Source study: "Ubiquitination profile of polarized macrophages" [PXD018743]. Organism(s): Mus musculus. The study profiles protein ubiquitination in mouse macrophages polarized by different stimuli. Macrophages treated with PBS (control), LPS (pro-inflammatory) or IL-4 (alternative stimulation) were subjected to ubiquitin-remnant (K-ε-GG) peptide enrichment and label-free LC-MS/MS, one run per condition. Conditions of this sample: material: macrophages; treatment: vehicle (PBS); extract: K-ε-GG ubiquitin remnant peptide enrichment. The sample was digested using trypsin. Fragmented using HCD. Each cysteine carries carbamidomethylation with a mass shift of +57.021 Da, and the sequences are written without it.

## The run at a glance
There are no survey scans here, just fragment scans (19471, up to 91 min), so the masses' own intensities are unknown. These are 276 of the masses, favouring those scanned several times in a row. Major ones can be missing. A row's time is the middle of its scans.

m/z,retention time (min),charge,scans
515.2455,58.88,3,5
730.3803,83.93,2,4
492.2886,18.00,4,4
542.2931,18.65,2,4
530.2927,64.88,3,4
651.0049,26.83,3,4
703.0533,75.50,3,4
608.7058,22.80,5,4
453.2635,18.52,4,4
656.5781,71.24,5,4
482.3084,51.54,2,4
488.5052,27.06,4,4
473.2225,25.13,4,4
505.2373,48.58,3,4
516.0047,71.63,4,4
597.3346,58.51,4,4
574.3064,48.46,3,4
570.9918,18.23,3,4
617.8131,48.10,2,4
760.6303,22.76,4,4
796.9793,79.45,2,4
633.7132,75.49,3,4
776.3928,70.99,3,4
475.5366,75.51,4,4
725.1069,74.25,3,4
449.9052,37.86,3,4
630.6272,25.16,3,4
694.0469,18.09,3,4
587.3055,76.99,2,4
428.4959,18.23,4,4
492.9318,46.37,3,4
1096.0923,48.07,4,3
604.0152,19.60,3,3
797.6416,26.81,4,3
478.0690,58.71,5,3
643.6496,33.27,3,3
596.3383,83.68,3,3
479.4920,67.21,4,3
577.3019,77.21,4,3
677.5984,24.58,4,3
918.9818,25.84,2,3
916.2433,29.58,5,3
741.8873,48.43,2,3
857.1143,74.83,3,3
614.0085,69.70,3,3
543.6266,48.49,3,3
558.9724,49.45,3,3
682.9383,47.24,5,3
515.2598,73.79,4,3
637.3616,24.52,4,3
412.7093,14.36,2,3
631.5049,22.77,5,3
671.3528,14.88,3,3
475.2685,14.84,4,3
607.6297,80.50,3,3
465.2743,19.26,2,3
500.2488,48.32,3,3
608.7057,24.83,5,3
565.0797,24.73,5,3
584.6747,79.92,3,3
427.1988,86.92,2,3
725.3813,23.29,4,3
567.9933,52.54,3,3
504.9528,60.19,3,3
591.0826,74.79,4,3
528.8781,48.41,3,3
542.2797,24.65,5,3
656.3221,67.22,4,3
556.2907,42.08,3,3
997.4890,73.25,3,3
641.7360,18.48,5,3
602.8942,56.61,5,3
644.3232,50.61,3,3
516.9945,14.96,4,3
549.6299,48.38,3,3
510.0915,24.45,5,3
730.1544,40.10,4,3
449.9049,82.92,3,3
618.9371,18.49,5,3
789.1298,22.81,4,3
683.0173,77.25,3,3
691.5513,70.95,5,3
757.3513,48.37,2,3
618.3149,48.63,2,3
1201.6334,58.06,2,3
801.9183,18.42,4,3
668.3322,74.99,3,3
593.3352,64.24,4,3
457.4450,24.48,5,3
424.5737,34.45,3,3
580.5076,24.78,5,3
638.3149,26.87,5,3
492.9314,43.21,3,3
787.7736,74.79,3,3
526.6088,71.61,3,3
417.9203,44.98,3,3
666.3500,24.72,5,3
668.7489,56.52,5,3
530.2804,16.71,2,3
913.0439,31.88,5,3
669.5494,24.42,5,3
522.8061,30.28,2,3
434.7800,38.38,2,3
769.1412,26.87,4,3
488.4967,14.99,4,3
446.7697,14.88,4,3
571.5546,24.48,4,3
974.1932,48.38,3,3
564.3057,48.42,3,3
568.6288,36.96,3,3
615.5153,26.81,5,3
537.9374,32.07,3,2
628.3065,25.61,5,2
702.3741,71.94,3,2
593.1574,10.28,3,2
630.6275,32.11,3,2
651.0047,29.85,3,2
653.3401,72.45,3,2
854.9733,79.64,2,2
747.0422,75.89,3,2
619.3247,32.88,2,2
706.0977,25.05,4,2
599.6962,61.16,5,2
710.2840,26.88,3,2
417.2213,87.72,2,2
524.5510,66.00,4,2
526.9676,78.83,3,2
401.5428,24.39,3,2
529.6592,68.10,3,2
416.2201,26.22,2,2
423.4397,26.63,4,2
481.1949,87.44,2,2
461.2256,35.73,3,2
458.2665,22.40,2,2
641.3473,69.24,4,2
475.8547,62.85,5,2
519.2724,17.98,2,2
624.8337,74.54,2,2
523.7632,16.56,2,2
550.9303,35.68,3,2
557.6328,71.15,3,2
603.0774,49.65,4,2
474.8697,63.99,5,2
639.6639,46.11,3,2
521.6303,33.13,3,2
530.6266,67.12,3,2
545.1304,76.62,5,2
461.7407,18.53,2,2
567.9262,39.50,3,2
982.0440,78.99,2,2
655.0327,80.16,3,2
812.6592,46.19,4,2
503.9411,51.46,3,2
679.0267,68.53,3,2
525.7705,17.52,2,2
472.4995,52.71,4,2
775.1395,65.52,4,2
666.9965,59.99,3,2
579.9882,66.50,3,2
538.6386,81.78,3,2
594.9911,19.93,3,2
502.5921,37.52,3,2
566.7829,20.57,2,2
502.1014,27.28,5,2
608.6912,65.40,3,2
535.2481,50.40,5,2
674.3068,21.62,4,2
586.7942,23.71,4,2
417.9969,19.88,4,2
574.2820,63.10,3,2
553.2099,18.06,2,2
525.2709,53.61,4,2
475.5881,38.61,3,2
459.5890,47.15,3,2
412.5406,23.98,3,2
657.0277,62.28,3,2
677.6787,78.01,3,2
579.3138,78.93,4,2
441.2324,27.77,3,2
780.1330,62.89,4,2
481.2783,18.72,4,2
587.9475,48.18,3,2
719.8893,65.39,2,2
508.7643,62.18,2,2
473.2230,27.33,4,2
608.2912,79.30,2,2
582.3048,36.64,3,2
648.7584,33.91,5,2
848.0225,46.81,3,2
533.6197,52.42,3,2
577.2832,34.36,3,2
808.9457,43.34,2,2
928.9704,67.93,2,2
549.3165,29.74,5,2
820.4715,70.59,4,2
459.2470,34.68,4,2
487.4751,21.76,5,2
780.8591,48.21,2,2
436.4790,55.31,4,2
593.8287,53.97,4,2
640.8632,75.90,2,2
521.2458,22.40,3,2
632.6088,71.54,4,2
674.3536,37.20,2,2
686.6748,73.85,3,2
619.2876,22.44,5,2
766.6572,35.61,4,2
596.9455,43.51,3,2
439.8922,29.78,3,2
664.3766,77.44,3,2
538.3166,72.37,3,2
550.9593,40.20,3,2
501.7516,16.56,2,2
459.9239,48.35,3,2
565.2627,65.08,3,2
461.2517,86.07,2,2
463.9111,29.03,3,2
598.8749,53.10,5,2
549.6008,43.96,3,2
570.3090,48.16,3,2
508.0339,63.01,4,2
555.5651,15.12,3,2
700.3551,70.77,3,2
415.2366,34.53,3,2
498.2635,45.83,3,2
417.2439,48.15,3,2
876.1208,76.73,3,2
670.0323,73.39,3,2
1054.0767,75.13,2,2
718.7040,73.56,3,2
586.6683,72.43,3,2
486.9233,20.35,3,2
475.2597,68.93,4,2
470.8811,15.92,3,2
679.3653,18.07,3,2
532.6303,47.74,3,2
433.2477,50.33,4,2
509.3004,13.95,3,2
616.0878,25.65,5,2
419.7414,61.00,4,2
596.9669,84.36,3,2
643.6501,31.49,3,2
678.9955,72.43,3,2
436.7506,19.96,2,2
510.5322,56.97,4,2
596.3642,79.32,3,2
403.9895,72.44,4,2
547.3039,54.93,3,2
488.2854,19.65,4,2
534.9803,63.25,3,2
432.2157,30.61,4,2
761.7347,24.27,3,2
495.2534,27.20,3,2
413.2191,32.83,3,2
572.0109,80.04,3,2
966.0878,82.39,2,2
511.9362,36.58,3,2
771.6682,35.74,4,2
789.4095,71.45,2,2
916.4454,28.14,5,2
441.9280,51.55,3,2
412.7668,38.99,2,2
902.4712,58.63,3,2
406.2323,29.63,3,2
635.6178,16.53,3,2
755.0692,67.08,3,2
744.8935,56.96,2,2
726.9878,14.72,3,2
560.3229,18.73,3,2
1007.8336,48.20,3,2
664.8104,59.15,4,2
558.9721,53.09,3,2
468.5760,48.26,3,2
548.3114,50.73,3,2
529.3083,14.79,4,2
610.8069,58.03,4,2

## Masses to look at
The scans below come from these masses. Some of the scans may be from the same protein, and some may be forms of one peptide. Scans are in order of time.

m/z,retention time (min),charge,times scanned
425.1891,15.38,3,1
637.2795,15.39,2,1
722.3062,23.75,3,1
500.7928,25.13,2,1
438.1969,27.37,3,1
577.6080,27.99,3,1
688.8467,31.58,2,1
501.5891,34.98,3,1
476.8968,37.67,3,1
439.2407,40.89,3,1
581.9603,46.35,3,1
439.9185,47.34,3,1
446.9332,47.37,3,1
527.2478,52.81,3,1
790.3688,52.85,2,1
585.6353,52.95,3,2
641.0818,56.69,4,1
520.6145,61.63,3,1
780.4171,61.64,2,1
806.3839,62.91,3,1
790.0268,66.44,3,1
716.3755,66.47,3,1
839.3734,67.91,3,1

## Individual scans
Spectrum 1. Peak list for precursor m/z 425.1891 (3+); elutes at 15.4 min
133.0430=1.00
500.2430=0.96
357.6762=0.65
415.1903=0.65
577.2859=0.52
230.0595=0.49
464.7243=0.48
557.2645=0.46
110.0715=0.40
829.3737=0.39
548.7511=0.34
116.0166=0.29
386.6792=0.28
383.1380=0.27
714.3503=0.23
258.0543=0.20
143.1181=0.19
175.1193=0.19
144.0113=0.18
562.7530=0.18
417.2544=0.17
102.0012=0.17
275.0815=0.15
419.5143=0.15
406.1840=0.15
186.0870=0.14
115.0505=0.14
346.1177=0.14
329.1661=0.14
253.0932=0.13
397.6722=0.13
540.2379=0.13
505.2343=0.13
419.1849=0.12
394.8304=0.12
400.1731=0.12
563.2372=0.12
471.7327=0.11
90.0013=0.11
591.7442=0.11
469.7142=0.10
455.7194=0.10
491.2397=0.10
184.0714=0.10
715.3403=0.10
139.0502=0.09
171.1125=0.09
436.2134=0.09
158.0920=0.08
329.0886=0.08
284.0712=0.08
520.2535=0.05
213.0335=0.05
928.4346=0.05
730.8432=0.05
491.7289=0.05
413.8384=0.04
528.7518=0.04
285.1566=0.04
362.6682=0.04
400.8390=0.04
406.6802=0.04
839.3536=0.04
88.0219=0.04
Peak labels:
175.1193,y1
417.2544,y2
577.2859,y3
714.3503,y4
357.6762,y4++
829.3737,y5
415.1903,y5++
928.4346,y6
464.7243,y6++
500.2430,y7++
557.2645,y8++
275.0815,b2
346.1177,b3
158.0920,y1-NH3
406.1840,y5-H2O++
406.6802,y5-NH3++
455.7194,y6-H2O++
491.2397,y7-H2O++
491.7289,y7-NH3++
548.7511,y8-NH3++
258.0543,b2-NH3
329.0886,b3-NH3
133.0430,a1
419.1849,precursor-H2O+++
419.5143,precursor-NH3+++
143.1181,int. AV-CO
171.1125,int. AV
186.0870,int. NA
253.0932,int. DH
285.1566,int. NAV
540.2379,int. HCK(gg)
110.0715,H immonium
Hits:
- CNAVDHCK(gg)R (0.99)
Protein: Prosaposin (Psap, Q61207)

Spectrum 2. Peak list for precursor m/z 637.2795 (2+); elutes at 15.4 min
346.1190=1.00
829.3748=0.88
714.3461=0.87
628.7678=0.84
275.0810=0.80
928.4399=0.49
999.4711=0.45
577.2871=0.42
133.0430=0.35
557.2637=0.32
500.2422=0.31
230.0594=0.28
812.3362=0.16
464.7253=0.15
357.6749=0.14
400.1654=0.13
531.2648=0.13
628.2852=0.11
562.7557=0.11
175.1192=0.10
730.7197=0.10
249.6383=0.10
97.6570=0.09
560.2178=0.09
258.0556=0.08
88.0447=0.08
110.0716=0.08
The same neutral mass as scan 1, at another charge and at about the same time. The peaks in common include that scan's y3, y4, y4++, y5, y6, y6++, y7++ and y8++.
Peak labels:
175.1192,y1
577.2871,y3
714.3461,y4
357.6749,y4++
829.3748,y5
928.4399,y6
464.7253,y6++
999.4711,y7
500.2422,y7++
557.2637,y8++
275.0810,b2
346.1190,b3
560.2178,b5
812.3362,y5-NH3
258.0556,b2-NH3
133.0430,a1
628.7678,precursor-NH3++
110.0716,H immonium
Hits:
- CNAVDHCK(gg)R (0.99)
Protein: Prosaposin (Psap, Q61207)

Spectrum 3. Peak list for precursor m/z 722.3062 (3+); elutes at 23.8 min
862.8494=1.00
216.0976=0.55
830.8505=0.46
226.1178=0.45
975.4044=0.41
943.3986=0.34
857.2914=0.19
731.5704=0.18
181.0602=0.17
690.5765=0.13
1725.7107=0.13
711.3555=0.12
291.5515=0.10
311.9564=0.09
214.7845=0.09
Peak labels:
857.2914,y6
862.8494,y13++
975.4044,y15++
216.0976,b2
830.8505,y13-CH4SO++
226.1178,int. QP
Hits:
- SQPQPK(gg)ANEDVCQDCM(ox)K (0.60)
Protein: Prosaposin (Psap, Q61207), if the peptide is right

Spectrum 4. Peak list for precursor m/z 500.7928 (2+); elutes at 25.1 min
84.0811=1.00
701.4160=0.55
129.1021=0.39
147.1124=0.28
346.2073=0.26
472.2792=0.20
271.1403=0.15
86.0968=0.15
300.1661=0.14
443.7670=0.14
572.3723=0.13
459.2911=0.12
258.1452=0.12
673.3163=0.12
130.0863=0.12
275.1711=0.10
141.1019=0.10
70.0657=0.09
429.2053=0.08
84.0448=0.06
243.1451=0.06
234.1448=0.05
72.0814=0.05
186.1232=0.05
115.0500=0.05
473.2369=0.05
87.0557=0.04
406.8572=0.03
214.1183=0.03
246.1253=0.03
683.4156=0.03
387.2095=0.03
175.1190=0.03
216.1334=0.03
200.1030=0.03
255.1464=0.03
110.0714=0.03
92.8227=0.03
Peak labels:
147.1124,y1
275.1711,y2
346.2073,y3
459.2911,y4
572.3723,y5
701.4160,y6
472.2792,y7++
300.1661,b2
429.2053,b3
129.1021,y1-H2O
130.0863,y1-NH3
258.1452,y2-NH3
200.1030,int. AQ
84.0448,E-H2O immonium
84.0811,K-NH3 immonium
86.0968,L/I immonium
Hits:
- GK(gg)ELLAQK (0.99)
Protein: BAR/IMD domain-containing adapter protein 2 (Baiap2, Q8BKX1)

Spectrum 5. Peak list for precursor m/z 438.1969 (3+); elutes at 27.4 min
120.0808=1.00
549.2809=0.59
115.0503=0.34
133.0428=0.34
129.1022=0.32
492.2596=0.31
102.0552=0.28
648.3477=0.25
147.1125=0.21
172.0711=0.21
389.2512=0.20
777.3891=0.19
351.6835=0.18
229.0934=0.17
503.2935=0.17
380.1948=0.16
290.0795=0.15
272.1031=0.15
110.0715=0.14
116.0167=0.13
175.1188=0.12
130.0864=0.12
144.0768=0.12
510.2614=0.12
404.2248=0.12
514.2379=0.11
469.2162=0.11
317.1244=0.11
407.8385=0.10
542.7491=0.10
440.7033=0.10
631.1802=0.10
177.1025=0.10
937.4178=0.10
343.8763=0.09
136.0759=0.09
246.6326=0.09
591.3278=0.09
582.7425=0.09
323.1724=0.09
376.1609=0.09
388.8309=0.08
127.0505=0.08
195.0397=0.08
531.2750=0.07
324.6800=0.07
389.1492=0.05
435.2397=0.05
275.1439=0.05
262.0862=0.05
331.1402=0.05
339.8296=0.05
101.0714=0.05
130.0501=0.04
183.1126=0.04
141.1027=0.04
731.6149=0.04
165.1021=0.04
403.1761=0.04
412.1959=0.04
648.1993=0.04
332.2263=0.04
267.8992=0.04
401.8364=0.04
Peak labels:
147.1125,y1
389.2512,y2
549.2809,y3
275.1439,y3++
648.3477,y4
324.6800,y4++
777.3891,y5
937.4178,y6
469.2162,y6++
542.7491,y7++
172.0711,b2
229.0934,b3
376.1609,b4
129.1022,y1-H2O
130.0864,y1-NH3
380.1948,y5-H2O++
648.1993,b6-NH3
144.0768,a2
115.0503,int. GG
262.0862,int. CE-CO
290.0795,int. CE
389.1492,int. CEV
403.1761,int. CK(gg)
102.0552,E immonium
120.0808,F immonium
133.0428,C(cam) immonium
Hits:
- NGGFCEVCK(gg)K (0.99)
Protein: Prosaposin (Psap, Q61207)

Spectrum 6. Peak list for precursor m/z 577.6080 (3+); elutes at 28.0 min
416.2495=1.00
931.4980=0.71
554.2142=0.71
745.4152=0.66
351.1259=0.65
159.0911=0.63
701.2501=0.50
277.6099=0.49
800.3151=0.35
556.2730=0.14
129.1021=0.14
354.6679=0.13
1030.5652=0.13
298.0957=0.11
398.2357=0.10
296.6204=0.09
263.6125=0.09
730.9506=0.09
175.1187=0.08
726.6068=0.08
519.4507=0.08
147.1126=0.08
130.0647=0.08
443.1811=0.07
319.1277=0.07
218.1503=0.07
Peak labels:
147.1126,y1
218.1503,y2
416.2495,y4
745.4152,y6
931.4980,y7
1030.5652,y8
298.0957,b2
554.2142,b4
277.6099,b4++
701.2501,b5
351.1259,b5++
800.3151,b6
129.1021,y1-H2O
398.2357,y4-H2O
556.2730,precursor-CH4SO+++
159.0911,W immonium
Hits:
- HCQQM(ox)VWSK(gg)PTAK (0.99)
Protein: Prosaposin (Psap, Q61207)

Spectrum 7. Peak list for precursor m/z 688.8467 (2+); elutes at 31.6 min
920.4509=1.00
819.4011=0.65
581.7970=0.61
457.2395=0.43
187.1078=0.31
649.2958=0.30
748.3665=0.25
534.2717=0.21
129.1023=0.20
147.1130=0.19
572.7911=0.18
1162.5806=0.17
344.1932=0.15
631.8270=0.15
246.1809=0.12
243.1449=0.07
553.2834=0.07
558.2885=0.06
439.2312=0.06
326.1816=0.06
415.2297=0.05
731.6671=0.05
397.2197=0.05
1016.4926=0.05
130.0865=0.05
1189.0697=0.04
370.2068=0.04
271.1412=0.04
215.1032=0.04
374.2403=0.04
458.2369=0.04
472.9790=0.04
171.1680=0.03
Peak labels:
147.1130,y1
246.1809,y2
374.2403,y4
534.2717,y5
649.2958,y6
748.3665,y7
819.4011,y8
920.4509,y9
1162.5806,y10
581.7970,y10++
215.1032,b2
457.2395,b3
558.2885,b4
129.1023,y1-H2O
130.0865,y1-NH3
572.7911,y10-H2O++
439.2312,b3-H2O
187.1078,a2
326.1816,int. K(gg)T-H2O
344.1932,int. K(gg)T
397.2197,int. K(gg)TA-H2O
415.2297,int. K(gg)TA
Hits:
- DVK(gg)TAVDCGAVK (0.99)
Protein: Prosaposin (Psap, Q61207)

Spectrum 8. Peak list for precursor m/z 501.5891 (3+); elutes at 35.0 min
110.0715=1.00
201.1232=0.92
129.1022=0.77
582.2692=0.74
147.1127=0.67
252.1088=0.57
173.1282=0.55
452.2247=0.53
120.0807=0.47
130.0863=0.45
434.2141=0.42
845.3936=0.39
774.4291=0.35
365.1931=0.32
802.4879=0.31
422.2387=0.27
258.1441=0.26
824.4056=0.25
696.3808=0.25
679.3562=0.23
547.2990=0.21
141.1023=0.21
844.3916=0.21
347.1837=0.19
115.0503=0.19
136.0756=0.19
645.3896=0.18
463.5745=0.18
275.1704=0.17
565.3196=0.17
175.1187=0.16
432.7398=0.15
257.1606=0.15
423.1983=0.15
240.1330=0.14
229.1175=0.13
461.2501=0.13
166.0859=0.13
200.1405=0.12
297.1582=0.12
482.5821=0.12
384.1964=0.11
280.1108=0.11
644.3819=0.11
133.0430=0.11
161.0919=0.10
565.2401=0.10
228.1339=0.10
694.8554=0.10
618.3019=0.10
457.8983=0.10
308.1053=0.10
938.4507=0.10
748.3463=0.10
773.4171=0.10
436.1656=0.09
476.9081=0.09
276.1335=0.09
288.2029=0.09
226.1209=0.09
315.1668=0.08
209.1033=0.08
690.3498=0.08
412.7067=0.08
Peak labels:
147.1127,y1
275.1704,y2
422.2387,y3
582.2692,y4
824.4056,y5
412.7067,y5++
938.4507,y6
252.1088,b2
365.1931,b3
452.2247,b4
679.3562,b6
461.2501,b7++
129.1022,y1-H2O
130.0863,y1-NH3
257.1606,y2-H2O
258.1441,y2-NH3
565.2401,y4-NH3
347.1837,b3-H2O
434.2141,b4-H2O
547.2990,b5-H2O
173.1282,int. LS-CO
200.1405,int. NL-CO
201.1232,int. LS
228.1339,int. NL
276.1335,int. FQ
280.1108,int. CF-CO
308.1053,int. CF
315.1668,int. NLS
436.1656,int. CFQ
110.0715,H immonium
120.0807,F immonium
133.0430,C(cam) immonium
Hits:
- HNLSLNK(gg)CFQK (0.99)
Protein: Forkhead box N2 (Foxn2, E9Q7L6)

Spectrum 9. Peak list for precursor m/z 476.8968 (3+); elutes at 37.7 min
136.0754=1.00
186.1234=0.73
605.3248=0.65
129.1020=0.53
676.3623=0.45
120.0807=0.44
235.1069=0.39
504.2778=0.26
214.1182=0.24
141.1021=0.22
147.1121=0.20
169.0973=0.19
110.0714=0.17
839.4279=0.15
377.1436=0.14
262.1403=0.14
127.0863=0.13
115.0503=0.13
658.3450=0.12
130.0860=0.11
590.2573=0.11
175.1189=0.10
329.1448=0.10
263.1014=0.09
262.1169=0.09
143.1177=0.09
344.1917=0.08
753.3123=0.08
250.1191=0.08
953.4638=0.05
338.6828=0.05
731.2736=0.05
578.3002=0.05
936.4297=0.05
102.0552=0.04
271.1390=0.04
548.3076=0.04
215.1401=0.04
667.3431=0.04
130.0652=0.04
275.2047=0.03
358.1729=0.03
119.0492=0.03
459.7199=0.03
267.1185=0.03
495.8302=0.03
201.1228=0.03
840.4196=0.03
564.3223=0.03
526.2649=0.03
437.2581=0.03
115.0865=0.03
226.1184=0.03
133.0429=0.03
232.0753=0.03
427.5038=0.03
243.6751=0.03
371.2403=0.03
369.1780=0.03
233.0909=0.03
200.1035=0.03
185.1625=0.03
Peak labels:
147.1121,y1
262.1403,y2
504.2778,y3
605.3248,y4
676.3623,y5
338.6828,y5++
839.4279,y6
953.4638,y7
214.1182,b2
329.1448,b3
590.2573,b5
753.3123,b6
129.1020,y1-H2O
130.0860,y1-NH3
658.3450,y5-H2O
936.4297,y7-NH3
186.1234,a2
235.1069,int. YA
262.1169,int. FN
263.1014,int. DF
344.1917,int. TK(gg)
358.1729,int. K(gg)D
377.1436,int. DFN
120.0807,F immonium
136.0754,Y immonium
Hits:
- NVDFNYATK(gg)DK (0.99)
Protein: Ataxin-2-like protein (Atxn2l, Q7TQH0)

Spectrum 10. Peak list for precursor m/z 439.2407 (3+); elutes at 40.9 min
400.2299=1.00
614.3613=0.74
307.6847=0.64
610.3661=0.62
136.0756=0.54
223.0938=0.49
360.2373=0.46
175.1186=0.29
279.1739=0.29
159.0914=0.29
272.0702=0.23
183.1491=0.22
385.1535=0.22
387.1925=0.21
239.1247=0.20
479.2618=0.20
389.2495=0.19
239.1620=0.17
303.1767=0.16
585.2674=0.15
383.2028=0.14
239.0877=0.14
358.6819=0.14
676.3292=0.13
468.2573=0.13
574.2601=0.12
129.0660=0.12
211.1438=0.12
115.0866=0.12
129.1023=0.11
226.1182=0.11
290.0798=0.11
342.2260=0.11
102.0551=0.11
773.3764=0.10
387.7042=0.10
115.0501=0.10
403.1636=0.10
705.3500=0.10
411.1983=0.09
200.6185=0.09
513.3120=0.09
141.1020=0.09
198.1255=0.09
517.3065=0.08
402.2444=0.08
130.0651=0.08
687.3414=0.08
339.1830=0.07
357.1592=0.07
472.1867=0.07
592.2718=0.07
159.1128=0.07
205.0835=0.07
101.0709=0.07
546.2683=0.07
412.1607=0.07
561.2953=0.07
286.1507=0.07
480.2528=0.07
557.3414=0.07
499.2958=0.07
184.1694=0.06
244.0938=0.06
Peak labels:
175.1186,y1
303.1767,y2
400.2299,y3
200.6185,y3++
513.3120,y4
610.3661,y5
592.2718,b4
705.3500,b5
286.1507,y2-NH3
383.2028,y3-NH3
411.1983,b3-H2O
574.2601,b4-H2O
687.3414,b5-H2O
102.0551,a1
101.0709,Q immonium
136.0756,Y immonium
Hits:
- EGK(gg)YIPLPQR isolated at M+1 (0.90)
Protein: Ataxin-2-like protein (Atxn2l, Q7TQH0)

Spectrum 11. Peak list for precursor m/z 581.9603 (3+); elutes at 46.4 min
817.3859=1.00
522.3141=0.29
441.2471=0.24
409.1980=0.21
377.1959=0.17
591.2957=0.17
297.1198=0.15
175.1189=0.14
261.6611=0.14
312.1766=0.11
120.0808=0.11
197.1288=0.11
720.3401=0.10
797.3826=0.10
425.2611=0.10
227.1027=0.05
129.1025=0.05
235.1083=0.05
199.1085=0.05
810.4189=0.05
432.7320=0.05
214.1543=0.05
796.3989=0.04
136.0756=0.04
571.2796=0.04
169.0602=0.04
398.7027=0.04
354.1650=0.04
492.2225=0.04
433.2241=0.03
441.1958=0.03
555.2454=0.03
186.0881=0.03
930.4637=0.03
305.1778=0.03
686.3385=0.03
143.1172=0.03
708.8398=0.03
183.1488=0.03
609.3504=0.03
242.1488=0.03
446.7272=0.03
Peak labels:
175.1189,y1
377.1959,y3
492.2225,y4
591.2957,y5
720.3401,y6
817.3859,y7
409.1980,y7++
930.4637,y8
242.1488,b2
354.1650,b3-NH3
441.1958,b4-NH3
555.2454,b5-NH3
796.3989,b6-H2O
797.3826,b6-NH3
398.7027,b6-H2O++
214.1543,a2
199.1085,int. PE-CO
227.1027,int. PE
Hits:
- QLESNK(gg)IPEVDMAR (0.99)
Protein: Prosaposin (Psap, Q61207)

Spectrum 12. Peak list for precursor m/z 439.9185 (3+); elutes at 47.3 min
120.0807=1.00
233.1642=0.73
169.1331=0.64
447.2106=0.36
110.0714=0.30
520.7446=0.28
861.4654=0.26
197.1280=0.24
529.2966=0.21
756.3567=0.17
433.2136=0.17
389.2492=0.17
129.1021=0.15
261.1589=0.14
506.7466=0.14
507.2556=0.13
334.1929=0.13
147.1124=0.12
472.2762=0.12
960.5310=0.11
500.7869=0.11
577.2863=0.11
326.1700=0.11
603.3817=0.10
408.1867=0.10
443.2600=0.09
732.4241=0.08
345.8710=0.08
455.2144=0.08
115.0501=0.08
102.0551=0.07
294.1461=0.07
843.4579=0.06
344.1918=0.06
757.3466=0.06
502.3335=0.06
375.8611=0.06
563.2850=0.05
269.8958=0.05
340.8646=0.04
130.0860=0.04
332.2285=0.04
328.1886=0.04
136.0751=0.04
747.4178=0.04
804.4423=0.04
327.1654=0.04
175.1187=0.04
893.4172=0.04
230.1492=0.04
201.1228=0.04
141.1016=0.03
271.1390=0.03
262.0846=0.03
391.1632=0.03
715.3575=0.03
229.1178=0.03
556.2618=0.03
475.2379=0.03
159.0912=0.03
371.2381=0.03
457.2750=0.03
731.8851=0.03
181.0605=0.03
Peak labels:
147.1124,y1
389.2492,y2
502.3335,y3
603.3817,y4
732.4241,y5
861.4654,y6
960.5310,y7
529.2966,y8++
261.1589,b2
457.2750,b4
715.3575,b6
129.1021,y1-H2O
130.0860,y1-NH3
371.2381,y2-H2O
843.4579,y6-H2O
233.1642,a2
326.1700,int. PVE
455.2144,int. PVEE
556.2618,int. PVEET
102.0551,E immonium
120.0807,F immonium
Hits:
- FLPVEETLK(gg)K (0.99)
Protein: RNA polymerase II-associated factor 1 homolog (Paf1, Q8K2T8)

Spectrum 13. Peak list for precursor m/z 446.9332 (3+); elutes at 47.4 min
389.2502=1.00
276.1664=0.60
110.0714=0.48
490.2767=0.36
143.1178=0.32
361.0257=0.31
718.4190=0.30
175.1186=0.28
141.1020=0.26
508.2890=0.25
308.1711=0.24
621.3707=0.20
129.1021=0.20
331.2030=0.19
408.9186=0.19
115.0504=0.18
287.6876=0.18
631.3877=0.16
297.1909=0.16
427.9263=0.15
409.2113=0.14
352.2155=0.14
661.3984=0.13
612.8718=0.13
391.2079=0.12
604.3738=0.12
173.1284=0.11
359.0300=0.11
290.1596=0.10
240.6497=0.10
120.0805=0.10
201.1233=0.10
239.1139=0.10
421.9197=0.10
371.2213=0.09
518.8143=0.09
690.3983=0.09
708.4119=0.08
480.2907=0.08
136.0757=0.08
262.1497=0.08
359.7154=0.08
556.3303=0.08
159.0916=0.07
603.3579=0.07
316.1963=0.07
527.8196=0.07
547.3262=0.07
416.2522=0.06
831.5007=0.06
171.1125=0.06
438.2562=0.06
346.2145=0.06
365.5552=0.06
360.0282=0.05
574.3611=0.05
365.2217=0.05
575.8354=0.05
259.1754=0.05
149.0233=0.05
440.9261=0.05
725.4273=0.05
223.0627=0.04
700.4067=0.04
Peak labels:
175.1186,y1
276.1664,y2
389.2502,y3
631.3877,y4
316.1963,y4++
718.4190,y5
359.7154,y5++
831.5007,y6
416.2522,y6++
427.9263,y10+++
171.1125,b2
308.1711,b3
508.2890,b5
621.3707,b6
700.4067,y5-H2O
575.8354,y9-H2O++
290.1596,b3-H2O
391.2079,b4-H2O
490.2767,b5-H2O
603.3579,b6-H2O
690.3983,b7-H2O
143.1178,a2
480.2907,a5
440.9261,precursor-H2O+++
173.1284,int. TV-CO
201.1233,int. TV
239.1139,int. HT
110.0714,H immonium
Hits:
- GLHTVLSK(gg)LTR (0.99)
Protein: Mid1-interacting protein 1 (Mid1ip1, Q9CQ20)

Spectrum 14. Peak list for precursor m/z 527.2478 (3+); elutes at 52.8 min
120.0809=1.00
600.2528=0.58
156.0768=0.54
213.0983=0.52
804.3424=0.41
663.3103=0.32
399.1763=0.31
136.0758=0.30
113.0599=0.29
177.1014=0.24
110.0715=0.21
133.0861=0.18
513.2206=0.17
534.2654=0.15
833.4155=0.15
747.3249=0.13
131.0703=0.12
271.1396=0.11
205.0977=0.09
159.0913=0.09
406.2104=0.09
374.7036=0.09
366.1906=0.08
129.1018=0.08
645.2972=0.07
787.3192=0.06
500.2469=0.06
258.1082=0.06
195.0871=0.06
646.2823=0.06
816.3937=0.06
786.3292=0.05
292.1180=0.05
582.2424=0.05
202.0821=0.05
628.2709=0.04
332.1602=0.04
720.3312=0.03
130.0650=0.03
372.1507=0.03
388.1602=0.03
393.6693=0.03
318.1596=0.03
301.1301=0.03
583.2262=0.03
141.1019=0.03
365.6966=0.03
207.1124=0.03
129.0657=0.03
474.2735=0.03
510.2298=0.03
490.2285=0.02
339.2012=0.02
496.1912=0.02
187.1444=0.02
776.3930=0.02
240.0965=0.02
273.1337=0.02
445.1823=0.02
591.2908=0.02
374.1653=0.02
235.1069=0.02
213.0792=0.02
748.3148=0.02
Peak labels:
156.0768,y1
213.0983,y2
399.1763,y3
513.2206,y4
600.2528,y5
747.3249,y6
374.1653,y6++
804.3424,y7
406.2104,b2
534.2654,b3
663.3103,b4
332.1602,b4++
776.3930,b5
833.4155,b6
195.0871,y2-H2O
496.1912,y4-NH3
582.2424,y5-H2O
583.2262,y5-NH3
292.1180,y5-NH3++
786.3292,y7-H2O
787.3192,y7-NH3
393.6693,y7-H2O++
645.2972,b4-H2O
646.2823,b4-NH3
816.3937,b6-NH3
177.1014,int. GF-CO
202.0821,int. SN
205.0977,int. GF
207.1124,int. FS-CO
235.1069,int. FS
240.0965,int. QE-H2O
258.1082,int. QE
273.1337,int. NW-CO
301.1301,int. NW
388.1602,int. SNW
445.1823,int. SNWG
500.2469,int. K(gg)QE
110.0715,H immonium
120.0809,F immonium
136.0758,Y immonium
159.0913,W immonium
Hits:
- YK(gg)QEIGFSNWGH (0.99)
Protein: Mid1-interacting protein 1 (Mid1ip1, Q9CQ20)

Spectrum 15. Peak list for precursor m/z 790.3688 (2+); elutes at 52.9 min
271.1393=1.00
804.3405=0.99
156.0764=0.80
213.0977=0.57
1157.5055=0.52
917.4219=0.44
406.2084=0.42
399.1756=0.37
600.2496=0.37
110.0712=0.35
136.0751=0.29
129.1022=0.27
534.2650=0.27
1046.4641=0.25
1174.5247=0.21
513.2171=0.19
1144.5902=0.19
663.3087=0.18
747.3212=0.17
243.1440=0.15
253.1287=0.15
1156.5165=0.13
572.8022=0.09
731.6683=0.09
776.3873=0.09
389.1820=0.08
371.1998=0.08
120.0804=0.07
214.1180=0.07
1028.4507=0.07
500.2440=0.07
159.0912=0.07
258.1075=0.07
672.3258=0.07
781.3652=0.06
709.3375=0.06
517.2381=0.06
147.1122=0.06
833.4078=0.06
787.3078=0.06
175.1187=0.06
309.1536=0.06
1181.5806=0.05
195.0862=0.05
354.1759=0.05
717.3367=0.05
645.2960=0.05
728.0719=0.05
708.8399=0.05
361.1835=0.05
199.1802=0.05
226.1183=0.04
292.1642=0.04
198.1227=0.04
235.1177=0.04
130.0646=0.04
The same neutral mass as scan 14, at another charge and at about the same time. Shared peaks include scan 14's b6, y1, y2, y3, y4, y5, y6 and y7.
Peak labels:
156.0764,y1
213.0977,y2
399.1756,y3
513.2171,y4
600.2496,y5
747.3212,y6
804.3405,y7
917.4219,y8
1046.4641,y9
1174.5247,y10
708.8399,y11++
406.2084,b2
534.2650,b3
663.3087,b4
776.3873,b5
833.4078,b6
195.0862,y2-H2O
787.3078,y7-NH3
1028.4507,y9-H2O
1156.5165,y10-H2O
1157.5055,y10-NH3
389.1820,b2-NH3
517.2381,b3-NH3
645.2960,b4-H2O
781.3652,precursor-H2O++
258.1075,int. QE
371.1998,int. K(gg)Q
500.2440,int. K(gg)QE
110.0712,H immonium
120.0804,F immonium
136.0751,Y immonium
159.0912,W immonium
709.3375,y11++ iso1
Hits:
- YK(gg)QEIGFSNWGH (0.99)
Protein: Mid1-interacting protein 1 (Mid1ip1, Q9CQ20)

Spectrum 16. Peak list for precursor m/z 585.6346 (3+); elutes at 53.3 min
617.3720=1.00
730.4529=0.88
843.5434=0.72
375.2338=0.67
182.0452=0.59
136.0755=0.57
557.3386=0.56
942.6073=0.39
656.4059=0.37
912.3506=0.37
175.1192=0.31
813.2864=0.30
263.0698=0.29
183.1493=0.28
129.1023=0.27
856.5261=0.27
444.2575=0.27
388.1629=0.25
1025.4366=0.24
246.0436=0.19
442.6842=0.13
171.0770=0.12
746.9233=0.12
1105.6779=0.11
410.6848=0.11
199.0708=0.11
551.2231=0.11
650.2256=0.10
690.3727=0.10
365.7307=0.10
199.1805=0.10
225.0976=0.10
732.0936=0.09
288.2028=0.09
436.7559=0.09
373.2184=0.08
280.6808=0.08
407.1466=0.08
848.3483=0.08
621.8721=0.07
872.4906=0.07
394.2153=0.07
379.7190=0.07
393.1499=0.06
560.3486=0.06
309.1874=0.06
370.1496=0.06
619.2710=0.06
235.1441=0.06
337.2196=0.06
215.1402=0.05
Peak labels:
175.1192,y1
288.2028,y2
375.2338,y3
617.3720,y4
309.1874,y4++
730.4529,y5
365.7307,y5++
843.5434,y6
942.6073,y7
1105.6779,y8
621.8721,y9++
746.9233,y11++
263.0698,b2
650.2256,b5
813.2864,b6
407.1466,b6++
912.3506,b7
1025.4366,b8
199.0708,b2-CH4SO
225.0976,int. SH
370.1496,int. YSH-H2O
388.1629,int. YSH
551.2231,int. YSHY
136.0755,Y immonium
Hits:
- DM(ox)YSHYVLLK(gg)SIR (0.99)
Protein: Mid1-interacting protein 1 (Mid1ip1, Q9CQ20)

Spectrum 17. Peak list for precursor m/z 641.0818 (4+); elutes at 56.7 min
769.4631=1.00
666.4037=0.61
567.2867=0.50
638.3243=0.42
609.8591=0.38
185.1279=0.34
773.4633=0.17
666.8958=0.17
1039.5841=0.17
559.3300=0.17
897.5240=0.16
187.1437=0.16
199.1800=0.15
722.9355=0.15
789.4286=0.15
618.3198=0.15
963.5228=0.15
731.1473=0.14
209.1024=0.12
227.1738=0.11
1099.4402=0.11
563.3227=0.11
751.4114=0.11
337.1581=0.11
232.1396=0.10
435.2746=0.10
Peak labels:
559.3300,y4
769.4631,y6
897.5240,y7
609.8591,y10++
666.4037,y11++
722.9355,y12++
773.4633,y13++
185.1279,b2
963.5228,y17-H2O++
1099.4402,b11-H2O
199.1800,int. IL-CO
209.1024,int. AH
227.1738,int. IL
337.1581,int. AHQ
Hits:
- ALEGCSPDDATILLAHQPLAAK(gg)R (0.90)
Protein: Transmembrane protein with metallophosphoesterase domain (Tmppe, D3Z286)

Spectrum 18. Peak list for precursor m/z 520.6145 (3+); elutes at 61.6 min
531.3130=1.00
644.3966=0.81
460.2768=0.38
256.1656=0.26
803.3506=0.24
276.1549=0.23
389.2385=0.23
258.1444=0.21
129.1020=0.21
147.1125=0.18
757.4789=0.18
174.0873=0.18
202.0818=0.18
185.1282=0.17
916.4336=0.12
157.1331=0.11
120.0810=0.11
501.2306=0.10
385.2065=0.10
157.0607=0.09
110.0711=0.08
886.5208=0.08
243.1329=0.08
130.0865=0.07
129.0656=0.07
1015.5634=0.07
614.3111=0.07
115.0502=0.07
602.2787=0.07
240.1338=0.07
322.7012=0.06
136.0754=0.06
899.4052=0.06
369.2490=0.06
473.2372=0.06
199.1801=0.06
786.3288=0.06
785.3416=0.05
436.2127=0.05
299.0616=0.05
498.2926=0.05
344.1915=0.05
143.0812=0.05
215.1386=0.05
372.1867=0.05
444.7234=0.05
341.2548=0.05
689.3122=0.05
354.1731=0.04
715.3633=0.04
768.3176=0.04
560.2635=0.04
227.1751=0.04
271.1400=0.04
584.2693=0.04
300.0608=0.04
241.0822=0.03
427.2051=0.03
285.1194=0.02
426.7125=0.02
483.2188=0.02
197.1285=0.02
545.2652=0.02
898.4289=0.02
Peak labels:
147.1125,y1
276.1549,y2
389.2385,y3
460.2768,y4
531.3130,y5
644.3966,y6
322.7012,y6++
757.4789,y7
886.5208,y8
1015.5634,y9
202.0818,b2
545.2652,b4
803.3506,b6
916.4336,b7
129.1020,y1-H2O
130.0865,y1-NH3
258.1444,y2-H2O
285.1194,b3-H2O
785.3416,b6-H2O
786.3288,b6-NH3
898.4289,b7-H2O
899.4052,b7-NH3
174.0873,a2
143.0812,int. AA
157.1331,int. LA-CO
185.1282,int. LA
199.1801,int. IL-CO
215.1386,int. EI-CO
227.1751,int. IL
243.1329,int. EI
256.1656,int. LAA
344.1915,int. TK(gg)
354.1731,int. K(gg)E-H2O
369.2490,int. ILAA
372.1867,int. K(gg)E
385.2065,int. AALE
473.2372,int. TK(gg)E
483.2188,int. K(gg)EE-H2O
501.2306,int. K(gg)EE
560.2635,int. STK(gg)E
602.2787,int. TK(gg)EE
614.3111,int. K(gg)EEI
Hits:
- NSTK(gg)EEILAALEK (0.99)
Protein: Prosaposin (Psap, Q61207)

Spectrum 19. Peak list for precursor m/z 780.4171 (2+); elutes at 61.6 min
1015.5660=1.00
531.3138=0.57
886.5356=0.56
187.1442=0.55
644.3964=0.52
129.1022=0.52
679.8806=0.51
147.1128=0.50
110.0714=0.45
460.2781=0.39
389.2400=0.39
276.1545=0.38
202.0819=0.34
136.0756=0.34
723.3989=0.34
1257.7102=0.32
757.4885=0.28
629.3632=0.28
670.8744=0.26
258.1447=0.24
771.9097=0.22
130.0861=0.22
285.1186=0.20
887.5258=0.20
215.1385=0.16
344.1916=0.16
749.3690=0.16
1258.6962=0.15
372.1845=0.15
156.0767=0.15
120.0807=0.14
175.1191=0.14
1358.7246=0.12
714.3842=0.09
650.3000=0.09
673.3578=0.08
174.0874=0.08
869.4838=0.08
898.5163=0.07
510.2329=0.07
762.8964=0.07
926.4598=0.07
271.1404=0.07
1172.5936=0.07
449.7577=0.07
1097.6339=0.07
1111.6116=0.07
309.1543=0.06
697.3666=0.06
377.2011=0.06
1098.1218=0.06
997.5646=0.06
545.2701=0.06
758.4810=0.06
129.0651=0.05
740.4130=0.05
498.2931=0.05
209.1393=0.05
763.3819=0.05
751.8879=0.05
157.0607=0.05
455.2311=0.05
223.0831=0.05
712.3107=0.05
Same neutral mass as scan 18, at another charge and at about the same time. Recurring here: scan 18's y2, y3, y4, y5, y6, y7, y8 and y9.
Peak labels:
147.1128,y1
276.1545,y2
389.2400,y3
460.2781,y4
531.3138,y5
644.3964,y6
757.4885,y7
886.5356,y8
1015.5660,y9
1257.7102,y10
629.3632,y10++
679.8806,y11++
723.3989,y12++
202.0819,b2
545.2701,b4
129.1022,y1-H2O
130.0861,y1-NH3
258.1447,y2-H2O
869.4838,y8-NH3
997.5646,y9-H2O
670.8744,y11-H2O++
714.3842,y12-H2O++
285.1186,b3-H2O
174.0874,a2
771.9097,precursor-NH3++
344.1916,int. TK(gg)
Hits:
- NSTK(gg)EEILAALEK (0.99)
Protein: Prosaposin (Psap, Q61207)

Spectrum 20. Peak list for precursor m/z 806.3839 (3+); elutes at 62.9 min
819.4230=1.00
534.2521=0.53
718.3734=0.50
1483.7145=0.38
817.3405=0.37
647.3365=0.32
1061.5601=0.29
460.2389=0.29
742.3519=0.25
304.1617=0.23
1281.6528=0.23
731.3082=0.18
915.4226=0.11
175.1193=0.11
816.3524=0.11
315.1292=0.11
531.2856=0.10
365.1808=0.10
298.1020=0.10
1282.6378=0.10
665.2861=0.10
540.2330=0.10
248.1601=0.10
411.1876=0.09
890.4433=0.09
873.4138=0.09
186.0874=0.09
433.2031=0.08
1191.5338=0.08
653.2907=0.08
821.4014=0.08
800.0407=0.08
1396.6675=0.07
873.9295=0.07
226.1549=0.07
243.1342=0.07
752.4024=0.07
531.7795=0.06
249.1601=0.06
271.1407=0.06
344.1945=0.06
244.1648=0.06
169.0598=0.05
Peak labels:
175.1193,y1
304.1617,y2
433.2031,y3
534.2521,y4
647.3365,y5
718.3734,y6
819.4230,y7
1061.5601,y8
531.2856,y8++
1281.6528,y10
1396.6675,y11
1483.7145,y12
742.3519,y12++
873.4138,y14++
186.0874,b2
315.1292,b3
169.0598,b2-NH3
298.1020,b3-NH3
411.1876,b4-NH3
540.2330,b5-NH3
653.2907,b6-H2O
816.3524,b7-H2O
817.3405,b7-NH3
915.4226,b8-H2O
800.0407,precursor-H2O+++
243.1342,int. EL
344.1945,int. K(gg)T
Hits:
- QGELENYVSDGYK(gg)TALTEER isolated at M+1 (0.99)
Protein: BAR/IMD domain-containing adapter protein 2 (Baiap2, Q8BKX1)

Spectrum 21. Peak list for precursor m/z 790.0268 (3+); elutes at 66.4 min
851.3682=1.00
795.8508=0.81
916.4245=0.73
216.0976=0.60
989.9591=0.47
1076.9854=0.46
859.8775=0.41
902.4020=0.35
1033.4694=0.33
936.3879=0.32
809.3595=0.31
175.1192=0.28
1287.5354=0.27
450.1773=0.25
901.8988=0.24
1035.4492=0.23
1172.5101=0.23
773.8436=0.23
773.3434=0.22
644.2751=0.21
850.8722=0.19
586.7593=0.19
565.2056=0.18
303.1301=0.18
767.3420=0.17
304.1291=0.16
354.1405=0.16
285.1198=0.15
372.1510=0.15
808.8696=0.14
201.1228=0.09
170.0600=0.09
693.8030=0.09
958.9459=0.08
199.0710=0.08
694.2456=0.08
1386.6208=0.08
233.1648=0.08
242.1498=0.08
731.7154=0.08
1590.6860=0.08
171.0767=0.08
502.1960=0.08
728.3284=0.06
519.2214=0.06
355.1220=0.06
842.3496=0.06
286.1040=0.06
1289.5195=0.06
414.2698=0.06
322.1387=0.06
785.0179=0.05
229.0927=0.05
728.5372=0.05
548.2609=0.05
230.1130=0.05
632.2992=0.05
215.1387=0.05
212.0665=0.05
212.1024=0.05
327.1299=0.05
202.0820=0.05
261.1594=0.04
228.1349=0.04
Peak labels:
175.1192,y1
450.1773,y3
565.2056,y4
694.2456,y5
936.3879,y6
1035.4492,y7
1172.5101,y8
586.7593,y8++
1287.5354,y9
644.2751,y9++
1386.6208,y10
693.8030,y10++
767.3420,y11++
1590.6860,y12
795.8508,y12++
859.8775,y13++
916.4245,y14++
989.9591,y15++
1033.4694,y16++
1076.9854,y17++
216.0976,b2
303.1301,b3
850.8722,y13-H2O++
851.3682,y13-NH3++
199.0710,b2-NH3
285.1198,b3-H2O
286.1040,b3-NH3
372.1510,b4-H2O
519.2214,b5-H2O
632.2992,b6-H2O
202.0820,int. NS
233.1648,int. FI-CO
242.1498,int. IQ
261.1594,int. FI
304.1291,int. SSF-H2O
322.1387,int. SSF
Hits:
- TNSSFIQGFVDHVK(gg)EDCDR (0.99)
Protein: Prosaposin (Psap, Q61207)

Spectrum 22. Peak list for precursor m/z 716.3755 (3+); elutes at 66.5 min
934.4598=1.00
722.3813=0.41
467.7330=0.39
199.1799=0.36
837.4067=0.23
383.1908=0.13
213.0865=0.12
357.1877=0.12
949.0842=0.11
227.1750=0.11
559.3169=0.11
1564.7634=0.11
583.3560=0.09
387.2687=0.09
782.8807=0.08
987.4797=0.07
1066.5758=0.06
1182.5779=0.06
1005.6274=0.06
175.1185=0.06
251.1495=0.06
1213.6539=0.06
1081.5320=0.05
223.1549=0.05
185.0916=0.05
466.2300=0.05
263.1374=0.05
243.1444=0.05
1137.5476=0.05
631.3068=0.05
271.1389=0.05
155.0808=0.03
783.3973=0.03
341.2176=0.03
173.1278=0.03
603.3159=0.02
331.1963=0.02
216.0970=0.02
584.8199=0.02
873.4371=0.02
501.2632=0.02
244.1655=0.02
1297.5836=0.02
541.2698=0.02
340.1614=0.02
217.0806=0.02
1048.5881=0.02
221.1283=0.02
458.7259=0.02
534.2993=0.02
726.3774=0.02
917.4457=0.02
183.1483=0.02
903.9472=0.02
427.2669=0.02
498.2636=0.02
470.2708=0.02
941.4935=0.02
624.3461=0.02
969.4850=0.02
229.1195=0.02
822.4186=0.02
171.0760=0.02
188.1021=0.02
Peak labels:
175.1185,y1
387.2687,y3
559.3169,y5
722.3813,y6
837.4067,y7
934.4598,y8
467.7330,y8++
1081.5320,y9
541.2698,y9++
1182.5779,y10
1297.5836,y11
1564.7634,y14
782.8807,y14++
903.9472,y15++
227.1750,b2
341.2176,b3
583.3560,b4
1066.5758,b9
1213.6539,b10
917.4457,y8-NH3
458.7259,y8-H2O++
1048.5881,b9-H2O
199.1799,a2
155.0808,int. PG
185.0916,int. PD-CO
213.0865,int. PD
217.0806,int. DT
229.1195,int. LD
357.1877,int. NK(gg)
383.1908,int. PGLD
470.2708,int. INK(gg)
631.3068,int. PGLDTF
Hits:
- LINK(gg)PGLDTFPDYGDVLR (0.99)
Protein: Death domain-associated protein 6 (Daxx, O35613)

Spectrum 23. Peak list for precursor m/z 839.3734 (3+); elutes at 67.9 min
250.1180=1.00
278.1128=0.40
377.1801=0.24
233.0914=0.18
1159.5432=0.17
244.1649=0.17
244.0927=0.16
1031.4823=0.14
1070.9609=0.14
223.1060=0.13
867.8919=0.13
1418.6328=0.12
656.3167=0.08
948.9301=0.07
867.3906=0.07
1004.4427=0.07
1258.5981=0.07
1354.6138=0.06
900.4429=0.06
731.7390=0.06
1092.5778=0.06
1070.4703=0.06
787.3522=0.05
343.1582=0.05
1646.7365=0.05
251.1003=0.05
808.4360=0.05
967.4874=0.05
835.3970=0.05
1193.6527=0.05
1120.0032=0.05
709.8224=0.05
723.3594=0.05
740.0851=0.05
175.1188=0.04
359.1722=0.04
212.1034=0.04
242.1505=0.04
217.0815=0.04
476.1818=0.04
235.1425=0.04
Peak labels:
244.1649,y2
656.3167,y5
787.3522,y6
900.4429,y7
1031.4823,y8
1159.5432,y9
1258.5981,y10
1418.6328,y11
709.8224,y11++
1646.7365,y13
867.3906,y14++
948.9301,y15++
1070.4703,y17++
1120.0032,y18++
278.1128,b2
377.1801,b3
723.3594,y6-CH4SO
967.4874,y8-CH4SO
835.3970,y14-CH4SO++
1004.4427,y16-NH3++
359.1722,b3-H2O
250.1180,a2
217.0815,int. SE
223.1060,int. YS-CO
233.0914,int. YS-H2O
244.0927,int. DQ
251.1003,int. YS
343.1582,int. VDQ
476.1818,int. SEVC
867.8919,y14++ iso1
Hits:
- NYVDQYSEVCVQMLMHM(ox)QPK (0.95)
Protein: a variant or close relative of Prosaposin (Psap, Q61207)

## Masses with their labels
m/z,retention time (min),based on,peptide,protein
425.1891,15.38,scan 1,CNAVDHCK(gg)R,Psap
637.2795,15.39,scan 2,CNAVDHCK(gg)R,Psap
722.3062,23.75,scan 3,SQPQPK(gg)ANEDVCQDCM(ox)K (uncertain),"Psap, if the peptide is right"
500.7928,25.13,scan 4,GK(gg)ELLAQK,Baiap2
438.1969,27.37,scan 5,NGGFCEVCK(gg)K,Psap
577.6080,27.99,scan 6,HCQQM(ox)VWSK(gg)PTAK,Psap
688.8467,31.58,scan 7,DVK(gg)TAVDCGAVK,Psap
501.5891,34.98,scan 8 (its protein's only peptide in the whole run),HNLSLNK(gg)CFQK,Foxn2 (rests on one peptide)
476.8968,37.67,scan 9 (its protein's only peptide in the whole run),NVDFNYATK(gg)DK,Atxn2l (rests on one peptide)
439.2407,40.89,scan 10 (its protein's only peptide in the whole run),EGK(gg)YIPLPQR isolated at M+1,Atxn2l (rests on one peptide)
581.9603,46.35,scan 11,QLESNK(gg)IPEVDMAR,Psap
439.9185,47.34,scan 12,FLPVEETLK(gg)K,Paf1
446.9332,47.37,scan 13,GLHTVLSK(gg)LTR,Mid1ip1
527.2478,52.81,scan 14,YK(gg)QEIGFSNWGH,Mid1ip1
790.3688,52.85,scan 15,YK(gg)QEIGFSNWGH,Mid1ip1
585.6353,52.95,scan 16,DM(ox)YSHYVLLK(gg)SIR,Mid1ip1
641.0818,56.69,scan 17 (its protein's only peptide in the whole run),ALEGCSPDDATILLAHQPLAAK(gg)R,Tmppe (rests on one peptide)
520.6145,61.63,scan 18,NSTK(gg)EEILAALEK,Psap
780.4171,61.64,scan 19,NSTK(gg)EEILAALEK,Psap
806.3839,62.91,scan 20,QGELENYVSDGYK(gg)TALTEER isolated at M+1,Baiap2
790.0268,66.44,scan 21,TNSSFIQGFVDHVK(gg)EDCDR,Psap
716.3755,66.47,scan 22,LINK(gg)PGLDTFPDYGDVLR,Daxx
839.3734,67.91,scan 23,NYVDQYSEVCVQMLMHM(ox)QPK,a variant or close relative of Psap

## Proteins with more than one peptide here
- Scans 1, 2, 5, 6, 7, 11, 18, 19, 21 and 23: 8 peptides of Prosaposin (Psap, Q61207) or of its close relatives. Scan 3 may belong here too.
- Scans 4 and 20: 2 peptides of BAR/IMD domain-containing adapter protein 2 (Baiap2, Q8BKX1). These scans cover residues 172-191 and 215-222 of its 535 residues.
- Scans 9 and 10: 2 peptides of Ataxin-2-like protein (Atxn2l, Q7TQH0). These scans cover residues 195-205 and 344-353 of its 1049 residues.
- Scans 13, 14, 15 and 16: 3 peptides of Mid1-interacting protein 1 (Mid1ip1, Q9CQ20). These scans cover residues 85-97, 152-162 and 171-182 of its 182 residues.